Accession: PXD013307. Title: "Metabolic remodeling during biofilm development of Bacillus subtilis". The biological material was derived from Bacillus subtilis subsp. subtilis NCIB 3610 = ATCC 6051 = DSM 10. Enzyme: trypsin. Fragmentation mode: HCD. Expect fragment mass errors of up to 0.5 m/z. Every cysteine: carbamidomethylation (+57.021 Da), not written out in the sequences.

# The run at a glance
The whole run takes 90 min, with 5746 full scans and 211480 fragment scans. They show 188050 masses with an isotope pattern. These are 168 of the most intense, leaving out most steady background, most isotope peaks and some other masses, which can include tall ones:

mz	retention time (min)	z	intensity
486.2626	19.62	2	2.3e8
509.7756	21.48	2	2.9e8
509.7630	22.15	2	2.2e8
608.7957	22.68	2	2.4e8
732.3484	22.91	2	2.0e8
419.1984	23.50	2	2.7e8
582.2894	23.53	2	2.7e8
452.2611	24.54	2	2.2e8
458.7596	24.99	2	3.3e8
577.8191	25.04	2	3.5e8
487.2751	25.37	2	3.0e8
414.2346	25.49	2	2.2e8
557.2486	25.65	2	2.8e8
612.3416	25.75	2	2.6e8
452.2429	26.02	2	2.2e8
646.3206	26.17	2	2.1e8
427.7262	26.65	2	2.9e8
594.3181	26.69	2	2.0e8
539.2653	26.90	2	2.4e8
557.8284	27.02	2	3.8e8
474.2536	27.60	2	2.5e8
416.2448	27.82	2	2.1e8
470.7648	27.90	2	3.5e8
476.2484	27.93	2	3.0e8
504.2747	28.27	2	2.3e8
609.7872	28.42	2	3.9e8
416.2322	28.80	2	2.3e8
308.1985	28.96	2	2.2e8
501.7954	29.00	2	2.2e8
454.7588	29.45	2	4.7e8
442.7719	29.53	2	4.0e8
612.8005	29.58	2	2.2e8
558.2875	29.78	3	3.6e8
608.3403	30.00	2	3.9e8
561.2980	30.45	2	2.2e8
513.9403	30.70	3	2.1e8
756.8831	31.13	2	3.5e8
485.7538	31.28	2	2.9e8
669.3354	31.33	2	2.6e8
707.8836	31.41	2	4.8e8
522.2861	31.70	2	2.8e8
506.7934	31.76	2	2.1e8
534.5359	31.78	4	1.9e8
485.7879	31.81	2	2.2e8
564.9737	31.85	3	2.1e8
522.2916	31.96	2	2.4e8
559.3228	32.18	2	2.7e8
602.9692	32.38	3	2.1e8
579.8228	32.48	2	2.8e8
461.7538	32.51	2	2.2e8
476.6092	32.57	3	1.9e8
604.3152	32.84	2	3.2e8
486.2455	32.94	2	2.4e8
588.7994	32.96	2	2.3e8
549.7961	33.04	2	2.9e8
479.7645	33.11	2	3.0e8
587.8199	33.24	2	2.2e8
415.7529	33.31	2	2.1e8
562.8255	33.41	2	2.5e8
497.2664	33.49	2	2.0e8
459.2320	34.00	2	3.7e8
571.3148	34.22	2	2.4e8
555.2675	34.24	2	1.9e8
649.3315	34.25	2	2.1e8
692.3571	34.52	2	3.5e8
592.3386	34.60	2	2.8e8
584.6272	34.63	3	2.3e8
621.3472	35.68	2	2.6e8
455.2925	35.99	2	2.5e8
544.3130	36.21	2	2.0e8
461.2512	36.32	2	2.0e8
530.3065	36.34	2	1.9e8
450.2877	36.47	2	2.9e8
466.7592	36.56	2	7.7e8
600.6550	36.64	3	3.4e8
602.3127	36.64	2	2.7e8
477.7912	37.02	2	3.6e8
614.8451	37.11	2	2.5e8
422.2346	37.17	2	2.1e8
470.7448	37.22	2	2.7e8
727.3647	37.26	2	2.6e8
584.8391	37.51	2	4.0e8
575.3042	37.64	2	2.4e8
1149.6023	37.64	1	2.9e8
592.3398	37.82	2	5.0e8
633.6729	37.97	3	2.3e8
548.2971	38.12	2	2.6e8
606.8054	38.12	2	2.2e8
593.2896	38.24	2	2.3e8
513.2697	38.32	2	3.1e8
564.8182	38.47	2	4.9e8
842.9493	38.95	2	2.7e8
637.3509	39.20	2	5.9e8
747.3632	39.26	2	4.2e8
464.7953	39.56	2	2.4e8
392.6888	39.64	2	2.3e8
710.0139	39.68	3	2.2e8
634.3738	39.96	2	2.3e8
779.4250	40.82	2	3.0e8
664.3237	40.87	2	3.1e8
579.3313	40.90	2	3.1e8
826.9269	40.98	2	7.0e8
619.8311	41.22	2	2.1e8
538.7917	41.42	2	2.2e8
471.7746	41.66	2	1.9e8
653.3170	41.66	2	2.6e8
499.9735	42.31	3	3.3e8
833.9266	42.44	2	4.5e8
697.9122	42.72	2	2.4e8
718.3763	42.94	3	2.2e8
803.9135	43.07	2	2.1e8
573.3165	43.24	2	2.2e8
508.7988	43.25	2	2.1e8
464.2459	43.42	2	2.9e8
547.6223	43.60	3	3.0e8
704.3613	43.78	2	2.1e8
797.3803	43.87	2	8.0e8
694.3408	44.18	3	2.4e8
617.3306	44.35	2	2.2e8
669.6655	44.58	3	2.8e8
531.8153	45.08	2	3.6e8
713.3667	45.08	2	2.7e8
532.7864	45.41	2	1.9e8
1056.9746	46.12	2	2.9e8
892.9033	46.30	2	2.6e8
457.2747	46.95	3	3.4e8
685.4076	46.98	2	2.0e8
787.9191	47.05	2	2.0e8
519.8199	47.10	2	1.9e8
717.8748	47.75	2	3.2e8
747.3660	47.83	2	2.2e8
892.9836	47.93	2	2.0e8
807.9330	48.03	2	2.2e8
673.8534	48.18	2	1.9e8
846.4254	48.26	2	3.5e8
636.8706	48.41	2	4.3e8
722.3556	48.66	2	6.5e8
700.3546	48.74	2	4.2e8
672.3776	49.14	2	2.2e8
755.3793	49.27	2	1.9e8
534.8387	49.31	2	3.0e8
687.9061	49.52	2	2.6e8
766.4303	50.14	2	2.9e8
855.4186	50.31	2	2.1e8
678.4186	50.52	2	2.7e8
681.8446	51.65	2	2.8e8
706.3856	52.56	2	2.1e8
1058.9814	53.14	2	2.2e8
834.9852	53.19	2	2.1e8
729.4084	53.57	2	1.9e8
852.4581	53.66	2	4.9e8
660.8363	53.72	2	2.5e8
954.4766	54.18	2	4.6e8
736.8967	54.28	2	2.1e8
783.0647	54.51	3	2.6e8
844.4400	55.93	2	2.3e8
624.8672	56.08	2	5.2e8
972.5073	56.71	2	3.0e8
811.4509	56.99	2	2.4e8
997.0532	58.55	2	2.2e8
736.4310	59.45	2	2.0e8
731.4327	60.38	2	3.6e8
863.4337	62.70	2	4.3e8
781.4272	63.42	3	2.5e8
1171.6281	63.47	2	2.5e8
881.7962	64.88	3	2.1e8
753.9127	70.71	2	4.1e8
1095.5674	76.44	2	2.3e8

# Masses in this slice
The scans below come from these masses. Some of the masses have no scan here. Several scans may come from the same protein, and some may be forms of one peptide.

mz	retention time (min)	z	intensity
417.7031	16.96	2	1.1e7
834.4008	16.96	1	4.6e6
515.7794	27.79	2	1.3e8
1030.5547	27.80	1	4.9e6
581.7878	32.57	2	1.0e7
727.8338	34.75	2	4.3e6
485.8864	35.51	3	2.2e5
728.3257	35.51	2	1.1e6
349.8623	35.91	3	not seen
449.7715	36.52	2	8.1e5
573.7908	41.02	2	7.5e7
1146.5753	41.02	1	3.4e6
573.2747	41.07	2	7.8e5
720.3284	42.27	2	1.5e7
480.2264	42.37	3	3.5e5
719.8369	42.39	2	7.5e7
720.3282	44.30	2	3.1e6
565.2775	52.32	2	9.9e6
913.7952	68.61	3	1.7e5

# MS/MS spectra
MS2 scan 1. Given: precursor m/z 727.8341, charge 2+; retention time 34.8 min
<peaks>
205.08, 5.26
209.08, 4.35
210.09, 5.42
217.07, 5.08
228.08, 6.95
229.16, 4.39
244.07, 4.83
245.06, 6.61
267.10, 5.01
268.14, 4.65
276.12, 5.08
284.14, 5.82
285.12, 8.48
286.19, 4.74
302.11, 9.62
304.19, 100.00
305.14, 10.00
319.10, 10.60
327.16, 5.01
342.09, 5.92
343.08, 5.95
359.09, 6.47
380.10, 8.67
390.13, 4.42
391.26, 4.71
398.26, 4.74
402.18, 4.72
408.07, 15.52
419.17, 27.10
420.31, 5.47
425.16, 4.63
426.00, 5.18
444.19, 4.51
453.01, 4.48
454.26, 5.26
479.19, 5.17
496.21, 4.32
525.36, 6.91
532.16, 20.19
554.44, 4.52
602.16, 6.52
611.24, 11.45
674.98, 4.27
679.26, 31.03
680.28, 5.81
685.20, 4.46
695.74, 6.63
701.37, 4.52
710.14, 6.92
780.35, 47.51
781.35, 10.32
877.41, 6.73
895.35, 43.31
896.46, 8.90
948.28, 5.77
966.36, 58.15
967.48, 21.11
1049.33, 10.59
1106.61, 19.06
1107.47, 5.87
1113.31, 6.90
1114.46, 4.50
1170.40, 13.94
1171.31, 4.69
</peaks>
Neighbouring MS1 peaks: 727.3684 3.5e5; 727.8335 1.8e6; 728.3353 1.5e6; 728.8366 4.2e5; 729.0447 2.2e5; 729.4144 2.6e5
Best candidate: GLNGM(+15.99)ADTFIDER, probability 99%
Peak labels:
304.19  y2
419.17  y3
532.16  y4
679.26  y5
780.35  y6
895.35  y7
966.36  y8
1170.40  y10
285.12  b3
342.09  b4
402.18  y3-NH3
877.41  y7-H2O
948.28  y8-H2O
267.10  b3-H2O
420.31  y3 iso1
680.28  y5 iso1
781.35  y6 iso1
896.46  y7 iso1
967.48  y8 iso1
1171.31  y10 iso1

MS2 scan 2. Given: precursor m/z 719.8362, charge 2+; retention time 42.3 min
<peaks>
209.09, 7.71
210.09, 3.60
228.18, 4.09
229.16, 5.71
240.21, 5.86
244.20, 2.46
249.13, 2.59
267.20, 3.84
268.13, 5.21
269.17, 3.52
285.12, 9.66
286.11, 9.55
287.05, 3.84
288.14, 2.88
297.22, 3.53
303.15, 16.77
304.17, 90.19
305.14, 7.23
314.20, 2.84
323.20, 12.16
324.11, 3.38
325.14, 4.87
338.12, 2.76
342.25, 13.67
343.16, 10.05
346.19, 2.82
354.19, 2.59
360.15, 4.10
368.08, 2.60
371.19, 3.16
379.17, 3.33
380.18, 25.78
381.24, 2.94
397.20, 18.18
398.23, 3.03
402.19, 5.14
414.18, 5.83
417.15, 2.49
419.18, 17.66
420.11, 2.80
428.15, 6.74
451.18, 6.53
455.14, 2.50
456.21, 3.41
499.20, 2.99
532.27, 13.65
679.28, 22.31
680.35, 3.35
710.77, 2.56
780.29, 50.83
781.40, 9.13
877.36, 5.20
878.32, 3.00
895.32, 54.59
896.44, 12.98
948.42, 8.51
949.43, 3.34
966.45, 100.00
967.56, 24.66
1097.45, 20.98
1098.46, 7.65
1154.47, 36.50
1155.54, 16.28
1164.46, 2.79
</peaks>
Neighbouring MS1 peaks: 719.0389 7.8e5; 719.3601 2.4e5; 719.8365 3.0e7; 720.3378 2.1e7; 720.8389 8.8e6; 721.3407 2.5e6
Relative to scan 1, this peptide measures about 16.00 Da lighter. Shared peaks include scan 1's b4, y2, y3, y4, y5, y6, y7 and y8. Shifted by that mass: that scan's y10 to 1154.47.
Best candidate: GLNGMADTFIDER, probability 99%
Peak labels:
304.17  y2
419.18  y3
532.27  y4
679.28  y5
780.29  y6
895.32  y7
966.45  y8
1097.45  y9
1154.47  y10
285.12  b3
342.25  b4
402.19  y3-NH3
877.36  y7-H2O
948.42  y8-H2O
267.20  b3-H2O
268.13  b3-NH3
325.14  b4-NH3
455.14  b5-H2O
456.21  b5-NH3
314.20  a4
710.77  prec-H2O 2+
420.11  y3 iso1
680.35  y5 iso1
781.40  y6 iso1
896.44  y7 iso1
967.56  y8 iso1
1098.46  y9 iso1
1155.54  y10 iso1

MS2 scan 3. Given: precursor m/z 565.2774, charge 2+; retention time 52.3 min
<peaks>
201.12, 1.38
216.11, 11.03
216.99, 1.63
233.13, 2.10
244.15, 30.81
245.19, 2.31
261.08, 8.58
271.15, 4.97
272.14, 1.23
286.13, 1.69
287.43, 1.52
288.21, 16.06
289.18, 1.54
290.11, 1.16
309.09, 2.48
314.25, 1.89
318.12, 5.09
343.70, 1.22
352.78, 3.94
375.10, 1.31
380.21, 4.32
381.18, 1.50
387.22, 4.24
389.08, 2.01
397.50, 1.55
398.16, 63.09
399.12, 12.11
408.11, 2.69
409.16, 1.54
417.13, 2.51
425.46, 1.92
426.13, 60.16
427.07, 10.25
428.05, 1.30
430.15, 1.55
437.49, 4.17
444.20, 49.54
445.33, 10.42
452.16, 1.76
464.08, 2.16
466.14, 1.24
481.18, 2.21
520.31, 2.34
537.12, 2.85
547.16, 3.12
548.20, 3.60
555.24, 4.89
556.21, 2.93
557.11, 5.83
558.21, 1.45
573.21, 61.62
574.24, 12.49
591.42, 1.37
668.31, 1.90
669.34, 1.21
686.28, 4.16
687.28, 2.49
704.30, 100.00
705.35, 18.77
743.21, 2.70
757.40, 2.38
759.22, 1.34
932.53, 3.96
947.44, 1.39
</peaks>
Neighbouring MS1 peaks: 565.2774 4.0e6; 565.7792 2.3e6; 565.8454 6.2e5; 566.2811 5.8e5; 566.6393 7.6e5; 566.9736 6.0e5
Best candidate: (-17.03)-QAGWMEGVIR, probability 99%
Peak labels:
288.21  y2
387.22  y3
444.20  y4
573.21  y5
704.30  y6
352.78  y6 2+
426.13  b4
557.11  b5
743.21  b7
271.15  y2-NH3
555.24  y5-H2O
408.11  b4-H2O
398.16  a4
427.07  b4 iso1
445.33  y4 iso1
558.21  b5 iso1
574.24  y5 iso1
705.35  y6 iso1

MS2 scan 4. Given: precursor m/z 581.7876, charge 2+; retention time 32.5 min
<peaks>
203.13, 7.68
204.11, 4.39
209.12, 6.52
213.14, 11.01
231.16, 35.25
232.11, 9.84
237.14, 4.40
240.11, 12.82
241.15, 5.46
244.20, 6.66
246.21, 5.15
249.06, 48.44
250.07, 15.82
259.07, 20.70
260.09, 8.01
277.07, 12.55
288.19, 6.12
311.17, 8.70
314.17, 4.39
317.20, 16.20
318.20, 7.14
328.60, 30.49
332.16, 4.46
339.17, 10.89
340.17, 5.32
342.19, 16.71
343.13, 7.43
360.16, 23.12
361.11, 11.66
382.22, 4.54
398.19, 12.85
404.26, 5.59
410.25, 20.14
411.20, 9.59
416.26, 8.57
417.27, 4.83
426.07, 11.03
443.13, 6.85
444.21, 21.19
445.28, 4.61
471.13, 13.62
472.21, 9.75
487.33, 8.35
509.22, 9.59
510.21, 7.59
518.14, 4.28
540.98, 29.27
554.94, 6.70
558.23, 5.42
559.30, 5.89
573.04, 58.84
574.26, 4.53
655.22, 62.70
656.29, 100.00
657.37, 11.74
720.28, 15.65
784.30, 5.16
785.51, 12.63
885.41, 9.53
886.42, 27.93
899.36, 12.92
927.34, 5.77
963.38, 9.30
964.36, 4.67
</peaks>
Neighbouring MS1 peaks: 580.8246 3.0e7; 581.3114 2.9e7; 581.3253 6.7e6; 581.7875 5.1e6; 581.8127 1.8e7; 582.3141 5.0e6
Best candidate: QAGWM(+15.99)EGVIR, probability 90%
Peak labels:
288.19  y2
444.21  y4
720.28  y6
963.38  y8
443.13  b4
240.11  b3-NH3
426.07  b4-NH3
445.28  y4 iso1
964.36  y8 iso1

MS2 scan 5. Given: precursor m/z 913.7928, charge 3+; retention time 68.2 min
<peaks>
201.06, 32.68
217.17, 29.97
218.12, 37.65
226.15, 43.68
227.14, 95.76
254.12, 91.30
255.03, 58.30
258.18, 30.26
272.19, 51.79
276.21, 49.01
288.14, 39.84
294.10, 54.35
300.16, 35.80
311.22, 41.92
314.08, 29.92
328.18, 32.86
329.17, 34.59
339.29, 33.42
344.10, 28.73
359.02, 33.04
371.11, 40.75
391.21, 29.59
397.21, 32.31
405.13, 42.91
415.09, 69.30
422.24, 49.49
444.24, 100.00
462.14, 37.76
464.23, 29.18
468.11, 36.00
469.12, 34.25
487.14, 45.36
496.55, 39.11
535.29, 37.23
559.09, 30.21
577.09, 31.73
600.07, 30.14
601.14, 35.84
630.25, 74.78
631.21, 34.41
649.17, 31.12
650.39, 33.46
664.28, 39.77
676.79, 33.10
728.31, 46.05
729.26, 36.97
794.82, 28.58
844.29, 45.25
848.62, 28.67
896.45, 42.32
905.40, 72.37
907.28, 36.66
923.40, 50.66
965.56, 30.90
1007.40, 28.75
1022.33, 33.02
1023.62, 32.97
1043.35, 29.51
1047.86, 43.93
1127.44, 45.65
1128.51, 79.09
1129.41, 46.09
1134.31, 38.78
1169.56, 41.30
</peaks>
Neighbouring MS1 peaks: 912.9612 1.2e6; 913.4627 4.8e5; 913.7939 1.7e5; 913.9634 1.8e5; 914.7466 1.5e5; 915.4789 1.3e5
Best candidate: unidentified

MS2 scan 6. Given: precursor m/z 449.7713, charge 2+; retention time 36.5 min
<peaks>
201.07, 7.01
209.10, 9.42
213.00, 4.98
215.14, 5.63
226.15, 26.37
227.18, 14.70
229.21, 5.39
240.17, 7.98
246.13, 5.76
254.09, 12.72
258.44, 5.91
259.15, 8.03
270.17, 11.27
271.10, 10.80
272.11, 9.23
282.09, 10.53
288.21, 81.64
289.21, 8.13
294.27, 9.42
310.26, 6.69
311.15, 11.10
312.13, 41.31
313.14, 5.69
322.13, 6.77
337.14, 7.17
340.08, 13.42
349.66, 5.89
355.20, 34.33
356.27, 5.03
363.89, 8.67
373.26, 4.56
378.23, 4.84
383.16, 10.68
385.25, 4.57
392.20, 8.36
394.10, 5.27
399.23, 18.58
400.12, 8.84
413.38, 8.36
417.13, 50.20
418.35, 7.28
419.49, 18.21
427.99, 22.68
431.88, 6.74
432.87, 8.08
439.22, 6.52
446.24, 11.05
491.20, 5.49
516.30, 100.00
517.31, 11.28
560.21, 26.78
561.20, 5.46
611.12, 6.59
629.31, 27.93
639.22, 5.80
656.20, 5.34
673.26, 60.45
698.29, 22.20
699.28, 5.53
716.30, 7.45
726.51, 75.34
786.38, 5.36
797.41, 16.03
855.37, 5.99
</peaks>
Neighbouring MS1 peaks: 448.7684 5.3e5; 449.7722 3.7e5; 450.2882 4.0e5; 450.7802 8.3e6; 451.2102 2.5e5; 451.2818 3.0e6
Best candidate: TVS(-18.01)LVEIR, probability 85%
Peak labels:
288.21  y2
417.13  y3
516.30  y4
629.31  y5
698.29  y6
349.66  y6 2+
797.41  y7
201.07  b2
383.16  b4
270.17  b3 or y2-H2O
399.23  y7 2+ or y3-H2O
517.31  y4 iso1
699.28  y6 iso1

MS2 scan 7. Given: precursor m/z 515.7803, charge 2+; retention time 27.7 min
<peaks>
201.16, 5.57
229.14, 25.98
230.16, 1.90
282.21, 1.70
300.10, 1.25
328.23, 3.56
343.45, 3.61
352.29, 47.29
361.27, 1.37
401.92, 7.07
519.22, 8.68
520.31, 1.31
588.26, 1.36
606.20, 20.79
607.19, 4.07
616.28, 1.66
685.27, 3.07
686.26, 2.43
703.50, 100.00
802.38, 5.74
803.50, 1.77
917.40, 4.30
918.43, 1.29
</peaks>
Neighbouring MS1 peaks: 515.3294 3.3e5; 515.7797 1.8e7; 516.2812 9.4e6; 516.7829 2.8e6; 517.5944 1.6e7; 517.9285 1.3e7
Best candidate: LDVPSGTSVR, probability 99%
Peak labels:
361.27  y3
519.22  y5
606.20  y6
703.50  y7
352.29  y7 2+
802.38  y8
401.92  y8 2+
917.40  y9
229.14  b2
328.23  b3
588.26  y6-H2O
685.27  y7-H2O
201.16  a2
520.31  y5 iso1
607.19  y6 iso1
803.50  y8 iso1
918.43  y9 iso1

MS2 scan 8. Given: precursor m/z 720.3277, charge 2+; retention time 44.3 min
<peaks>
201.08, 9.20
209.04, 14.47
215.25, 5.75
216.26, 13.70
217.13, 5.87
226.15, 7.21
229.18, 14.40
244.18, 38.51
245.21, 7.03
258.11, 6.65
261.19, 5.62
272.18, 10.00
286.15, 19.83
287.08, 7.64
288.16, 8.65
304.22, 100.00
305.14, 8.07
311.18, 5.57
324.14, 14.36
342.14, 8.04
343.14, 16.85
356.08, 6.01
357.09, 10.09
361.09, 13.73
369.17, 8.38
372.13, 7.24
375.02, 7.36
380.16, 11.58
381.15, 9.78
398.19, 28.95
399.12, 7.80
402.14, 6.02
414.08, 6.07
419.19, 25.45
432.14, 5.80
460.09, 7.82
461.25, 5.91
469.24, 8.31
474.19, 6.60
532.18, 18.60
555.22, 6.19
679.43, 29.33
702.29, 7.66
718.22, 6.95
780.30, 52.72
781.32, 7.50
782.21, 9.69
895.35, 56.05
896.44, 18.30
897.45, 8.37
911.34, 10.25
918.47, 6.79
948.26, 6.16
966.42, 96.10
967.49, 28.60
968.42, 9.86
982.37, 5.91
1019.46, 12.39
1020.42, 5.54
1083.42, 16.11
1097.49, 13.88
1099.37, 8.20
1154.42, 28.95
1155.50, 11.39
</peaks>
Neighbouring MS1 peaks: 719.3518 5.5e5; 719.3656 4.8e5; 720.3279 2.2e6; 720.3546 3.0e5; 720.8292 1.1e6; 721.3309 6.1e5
Relative to scan 2, this peptide measures about 0.98 Da heavier. The peaks in common include scan 2's y3, y4, y5, y6, y7, y8, y9 and y10.
Best candidate: GLN(+0.98)GMADTFIDER, probability 95%
Peak labels:
304.22  y2
419.19  y3
532.18  y4
679.43  y5
780.30  y6
895.35  y7
966.42  y8
1097.49  y9
1154.42  y10
286.15  b3
343.14  b4
474.19  b5
402.14  y3-NH3
258.11  a3
781.32  y6 iso1
896.44  y7 iso1
967.49  y8 iso1
1155.50  y10 iso1

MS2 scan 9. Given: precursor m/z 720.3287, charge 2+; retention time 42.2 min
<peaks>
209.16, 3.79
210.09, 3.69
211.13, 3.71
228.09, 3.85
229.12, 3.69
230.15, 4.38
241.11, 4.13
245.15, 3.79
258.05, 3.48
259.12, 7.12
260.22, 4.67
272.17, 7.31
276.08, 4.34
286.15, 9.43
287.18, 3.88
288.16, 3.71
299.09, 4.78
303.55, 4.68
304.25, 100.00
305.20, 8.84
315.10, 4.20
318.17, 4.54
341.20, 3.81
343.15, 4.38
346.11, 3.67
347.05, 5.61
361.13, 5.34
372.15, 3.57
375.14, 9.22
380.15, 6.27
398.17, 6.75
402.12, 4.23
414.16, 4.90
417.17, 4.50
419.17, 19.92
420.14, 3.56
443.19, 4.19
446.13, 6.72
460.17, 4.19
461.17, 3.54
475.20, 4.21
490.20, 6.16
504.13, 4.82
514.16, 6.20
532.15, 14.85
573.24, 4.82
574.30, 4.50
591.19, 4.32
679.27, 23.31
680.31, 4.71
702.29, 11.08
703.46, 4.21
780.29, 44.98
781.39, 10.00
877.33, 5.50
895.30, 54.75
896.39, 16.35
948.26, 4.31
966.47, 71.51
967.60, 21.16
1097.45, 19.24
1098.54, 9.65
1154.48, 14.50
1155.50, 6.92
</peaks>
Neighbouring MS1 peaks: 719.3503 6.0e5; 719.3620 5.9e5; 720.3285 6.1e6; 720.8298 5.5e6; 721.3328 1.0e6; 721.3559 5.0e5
Same precursor as scan 8, but 2 min earlier. The peaks in common include that scan's y3, y4, y5, y6, y7, y8, y9 and y10.
Best candidate: GLN(+0.98)GMADTFIDER, probability 95%
Peak labels:
304.25  y2
419.17  y3
532.15  y4
679.27  y5
780.29  y6
895.30  y7
966.47  y8
1097.45  y9
1154.48  y10
286.15  b3
343.15  b4
402.12  y3-NH3
514.16  y4-H2O
877.33  y7-H2O
258.05  a3
315.10  a4
446.13  a5
420.14  y3 iso1
680.31  y5 iso1
781.39  y6 iso1
896.39  y7 iso1
967.60  y8 iso1
1098.54  y9 iso1
1155.50  y10 iso1

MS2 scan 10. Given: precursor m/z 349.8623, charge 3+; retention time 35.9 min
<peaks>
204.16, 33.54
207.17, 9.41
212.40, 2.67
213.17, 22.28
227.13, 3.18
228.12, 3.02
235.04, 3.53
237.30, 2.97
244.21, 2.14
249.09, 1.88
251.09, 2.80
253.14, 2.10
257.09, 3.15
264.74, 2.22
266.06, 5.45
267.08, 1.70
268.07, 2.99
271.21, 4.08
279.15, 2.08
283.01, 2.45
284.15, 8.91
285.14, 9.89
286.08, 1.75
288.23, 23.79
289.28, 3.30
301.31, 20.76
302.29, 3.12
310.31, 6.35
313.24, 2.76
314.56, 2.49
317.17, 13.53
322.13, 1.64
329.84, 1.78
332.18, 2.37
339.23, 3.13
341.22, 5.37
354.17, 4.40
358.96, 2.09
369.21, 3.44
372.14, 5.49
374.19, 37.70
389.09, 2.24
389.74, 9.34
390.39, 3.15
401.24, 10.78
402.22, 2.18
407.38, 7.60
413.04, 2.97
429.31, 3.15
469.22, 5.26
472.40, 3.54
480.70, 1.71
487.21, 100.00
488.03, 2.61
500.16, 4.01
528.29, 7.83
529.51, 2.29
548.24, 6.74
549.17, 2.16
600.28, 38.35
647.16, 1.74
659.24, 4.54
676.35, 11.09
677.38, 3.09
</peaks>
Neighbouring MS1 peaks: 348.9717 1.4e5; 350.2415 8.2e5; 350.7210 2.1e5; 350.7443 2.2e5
Best candidate: SFHQFLLR, probability 99%
Peak labels:
288.23  y2
401.24  y3
548.24  y4
676.35  y5
235.04  b2
372.14  b3
500.16  b4
354.17  b3-H2O
207.17  a2
402.22  y3 iso1
549.17  y4 iso1
677.38  y5 iso1

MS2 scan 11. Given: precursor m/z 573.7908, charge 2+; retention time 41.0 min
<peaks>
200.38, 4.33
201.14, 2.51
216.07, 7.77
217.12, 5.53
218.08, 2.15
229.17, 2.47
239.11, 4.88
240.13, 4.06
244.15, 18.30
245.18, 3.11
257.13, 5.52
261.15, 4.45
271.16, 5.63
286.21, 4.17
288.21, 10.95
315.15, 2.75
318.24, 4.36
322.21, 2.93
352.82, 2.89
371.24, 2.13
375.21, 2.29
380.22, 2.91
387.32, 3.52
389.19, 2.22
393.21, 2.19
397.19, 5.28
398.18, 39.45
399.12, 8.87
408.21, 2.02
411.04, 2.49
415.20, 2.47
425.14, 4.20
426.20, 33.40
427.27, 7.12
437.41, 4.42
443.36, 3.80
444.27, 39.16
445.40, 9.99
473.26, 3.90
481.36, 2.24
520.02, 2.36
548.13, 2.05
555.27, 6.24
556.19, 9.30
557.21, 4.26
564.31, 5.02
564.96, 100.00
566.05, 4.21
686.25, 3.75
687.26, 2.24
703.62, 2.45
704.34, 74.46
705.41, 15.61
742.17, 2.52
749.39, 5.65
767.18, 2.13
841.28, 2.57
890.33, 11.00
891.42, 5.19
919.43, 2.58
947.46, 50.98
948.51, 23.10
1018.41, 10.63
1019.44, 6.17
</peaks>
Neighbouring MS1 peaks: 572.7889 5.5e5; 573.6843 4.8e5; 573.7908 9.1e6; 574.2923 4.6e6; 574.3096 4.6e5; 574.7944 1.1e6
Against scan 4, the neutral mass is about 15.99 Da lighter. Recurring here: scan 4's y2 and y4. Shifted by that mass: scan 4's y6 to 704.34, y8 to 947.46.
Best candidate: QAGWMEGVIR, probability 99%
Peak labels:
288.21  y2
387.32  y3
444.27  y4
704.34  y6
890.33  y7
947.46  y8
1018.41  y9
257.13  b3
271.16  y2-NH3
555.27  y5-H2O
239.11  b3-H2O
425.14  b4-H2O
556.19  b5-H2O
841.28  b8-H2O
229.17  a3
415.20  a4
426.20  b4-NH3 or y4-H2O
564.96  prec-H2O 2+
445.40  y4 iso1
705.41  y6 iso1
891.42  y7 iso1
948.51  y8 iso1
1019.44  y9 iso1

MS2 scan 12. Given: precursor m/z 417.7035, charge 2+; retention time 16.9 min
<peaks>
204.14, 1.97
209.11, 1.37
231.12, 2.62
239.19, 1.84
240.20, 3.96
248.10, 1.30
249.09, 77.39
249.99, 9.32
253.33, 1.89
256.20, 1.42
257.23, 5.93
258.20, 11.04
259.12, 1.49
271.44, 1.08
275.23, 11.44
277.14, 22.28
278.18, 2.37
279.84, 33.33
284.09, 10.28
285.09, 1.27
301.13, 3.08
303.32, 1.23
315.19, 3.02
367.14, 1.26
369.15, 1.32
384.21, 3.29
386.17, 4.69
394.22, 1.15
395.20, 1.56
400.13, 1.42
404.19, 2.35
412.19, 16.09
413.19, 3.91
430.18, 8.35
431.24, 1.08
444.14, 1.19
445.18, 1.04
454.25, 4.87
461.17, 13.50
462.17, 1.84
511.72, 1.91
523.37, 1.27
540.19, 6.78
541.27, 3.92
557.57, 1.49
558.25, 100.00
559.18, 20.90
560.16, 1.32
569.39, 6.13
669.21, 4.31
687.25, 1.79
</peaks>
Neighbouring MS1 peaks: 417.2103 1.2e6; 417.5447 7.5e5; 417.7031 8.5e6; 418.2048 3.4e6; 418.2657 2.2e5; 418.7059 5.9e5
Best candidate: FEPGEQK, probability 99%
Peak labels:
275.23  y2
404.19  y3
461.17  y4
231.12  y4 2+
558.25  y5
279.84  y5 2+
277.14  b2
257.23  y2-H2O
258.20  y2-NH3
386.17  y3-H2O
540.19  y5-H2O
669.21  y6-H2O
249.09  a2
462.17  y4 iso1
559.18  y5 iso1

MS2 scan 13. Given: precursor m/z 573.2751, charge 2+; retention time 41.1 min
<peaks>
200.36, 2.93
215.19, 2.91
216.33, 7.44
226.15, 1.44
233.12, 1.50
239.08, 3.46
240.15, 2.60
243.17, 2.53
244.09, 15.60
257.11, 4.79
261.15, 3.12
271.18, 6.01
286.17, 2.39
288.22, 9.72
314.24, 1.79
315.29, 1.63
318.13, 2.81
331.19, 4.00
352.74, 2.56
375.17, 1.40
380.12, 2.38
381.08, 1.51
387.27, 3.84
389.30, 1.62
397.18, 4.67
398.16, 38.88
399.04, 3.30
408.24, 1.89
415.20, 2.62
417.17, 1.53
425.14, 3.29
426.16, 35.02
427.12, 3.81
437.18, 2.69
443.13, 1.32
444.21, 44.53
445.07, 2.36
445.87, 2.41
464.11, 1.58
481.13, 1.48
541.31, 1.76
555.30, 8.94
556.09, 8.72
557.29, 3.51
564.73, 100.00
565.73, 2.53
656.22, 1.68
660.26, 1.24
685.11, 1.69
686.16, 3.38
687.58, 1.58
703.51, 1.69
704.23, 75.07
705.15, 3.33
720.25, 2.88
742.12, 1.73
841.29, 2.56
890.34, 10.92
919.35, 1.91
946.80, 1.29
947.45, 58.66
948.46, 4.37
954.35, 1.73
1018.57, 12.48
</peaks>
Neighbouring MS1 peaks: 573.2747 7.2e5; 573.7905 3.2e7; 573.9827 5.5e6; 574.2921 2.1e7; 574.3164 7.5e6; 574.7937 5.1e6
Compared with scan 3, this peptide measures about 16.00 Da heavier. The peaks in common include scan 3's b4, y2, y3 and y4. Moved by the same mass: that scan's y6 to 720.25.
Best candidate: (-17.03)-QAGWM(+15.99)EGVIR, probability 98%
Peak labels:
288.22  y2
387.27  y3
444.21  y4
720.25  y6
426.16  b4
271.18  y2-NH3
841.29  b8-NH3
398.16  a4
555.30  y5-H2O or b5-H2O
564.73  prec-H2O 2+
427.12  b4 iso1
445.07  y4 iso1

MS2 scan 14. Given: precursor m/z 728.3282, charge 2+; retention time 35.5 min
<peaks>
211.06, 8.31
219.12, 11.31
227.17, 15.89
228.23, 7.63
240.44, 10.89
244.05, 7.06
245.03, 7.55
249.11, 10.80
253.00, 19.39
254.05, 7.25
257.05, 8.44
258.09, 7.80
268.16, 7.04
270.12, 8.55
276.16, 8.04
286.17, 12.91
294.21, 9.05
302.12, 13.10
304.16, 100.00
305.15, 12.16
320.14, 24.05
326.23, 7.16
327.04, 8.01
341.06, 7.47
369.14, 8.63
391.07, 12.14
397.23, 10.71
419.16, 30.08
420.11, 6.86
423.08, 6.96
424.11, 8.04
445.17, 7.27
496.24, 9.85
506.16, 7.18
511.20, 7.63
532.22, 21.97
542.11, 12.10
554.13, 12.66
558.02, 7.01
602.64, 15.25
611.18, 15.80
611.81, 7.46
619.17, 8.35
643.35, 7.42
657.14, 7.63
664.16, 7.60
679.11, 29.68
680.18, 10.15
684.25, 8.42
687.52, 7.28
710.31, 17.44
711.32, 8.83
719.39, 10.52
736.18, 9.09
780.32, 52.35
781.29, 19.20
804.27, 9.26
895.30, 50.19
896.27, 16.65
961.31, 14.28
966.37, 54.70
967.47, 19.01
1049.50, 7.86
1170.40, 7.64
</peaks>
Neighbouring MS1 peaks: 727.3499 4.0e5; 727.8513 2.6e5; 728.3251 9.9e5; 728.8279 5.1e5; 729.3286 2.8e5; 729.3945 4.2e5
Compared with scan 1, this peptide measures about 0.99 Da heavier. Recurring here: that scan's y2, y3, y4, y6, y7, y8 and y10.
Best candidate: GLN(+0.98)GM(+15.99)ADTFIDER, probability 90%
Peak labels:
304.16  y2
419.16  y3
532.22  y4
780.32  y6
895.30  y7
966.37  y8
1170.40  y10
643.35  y11 2+
286.17  b3
268.16  b3-H2O
326.23  b4-NH3
719.39  prec-H2O 2+
420.11  y3 iso1
781.29  y6 iso1
896.27  y7 iso1
967.47  y8 iso1

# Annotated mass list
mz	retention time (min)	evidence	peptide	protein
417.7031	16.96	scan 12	FEPGEQK	ureB
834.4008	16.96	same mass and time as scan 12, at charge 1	FEPGEQK	ureB
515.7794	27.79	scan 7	LDVPSGTSVR	ureB
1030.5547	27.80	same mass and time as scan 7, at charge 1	LDVPSGTSVR	ureB
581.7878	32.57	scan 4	QAGWM(+15.99)EGVIR	ureB
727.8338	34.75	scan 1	GLNGM(+15.99)ADTFIDER	ureB
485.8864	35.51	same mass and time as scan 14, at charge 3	GLN(+0.98)GM(+15.99)ADTFIDER	ureB
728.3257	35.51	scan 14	GLN(+0.98)GM(+15.99)ADTFIDER	ureB
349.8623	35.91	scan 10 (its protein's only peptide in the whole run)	SFHQFLLR	xerD (rests on one peptide)
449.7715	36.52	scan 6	TVS(-18.01)LVEIR	ureB
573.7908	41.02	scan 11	QAGWMEGVIR	ureB
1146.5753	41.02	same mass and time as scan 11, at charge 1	QAGWMEGVIR	ureB
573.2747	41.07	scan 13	(-17.03)-QAGWM(+15.99)EGVIR	ureB
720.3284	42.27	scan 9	GLN(+0.98)GMADTFIDER	ureB
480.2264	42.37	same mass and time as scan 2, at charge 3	GLNGMADTFIDER	ureB
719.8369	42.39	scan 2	GLNGMADTFIDER	ureB
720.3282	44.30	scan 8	GLN(+0.98)GMADTFIDER	ureB
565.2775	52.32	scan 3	(-17.03)-QAGWMEGVIR	ureB
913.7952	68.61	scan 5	not assigned	-

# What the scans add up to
- Scans 1, 2, 3, 4, 6, 7, 8, 9, 11, 12, 13 and 14: 5 peptides of Urease subunit beta (ureB, P71035). These scans cover residues 61-85, 92-104 and 115-124 of its 124 residues.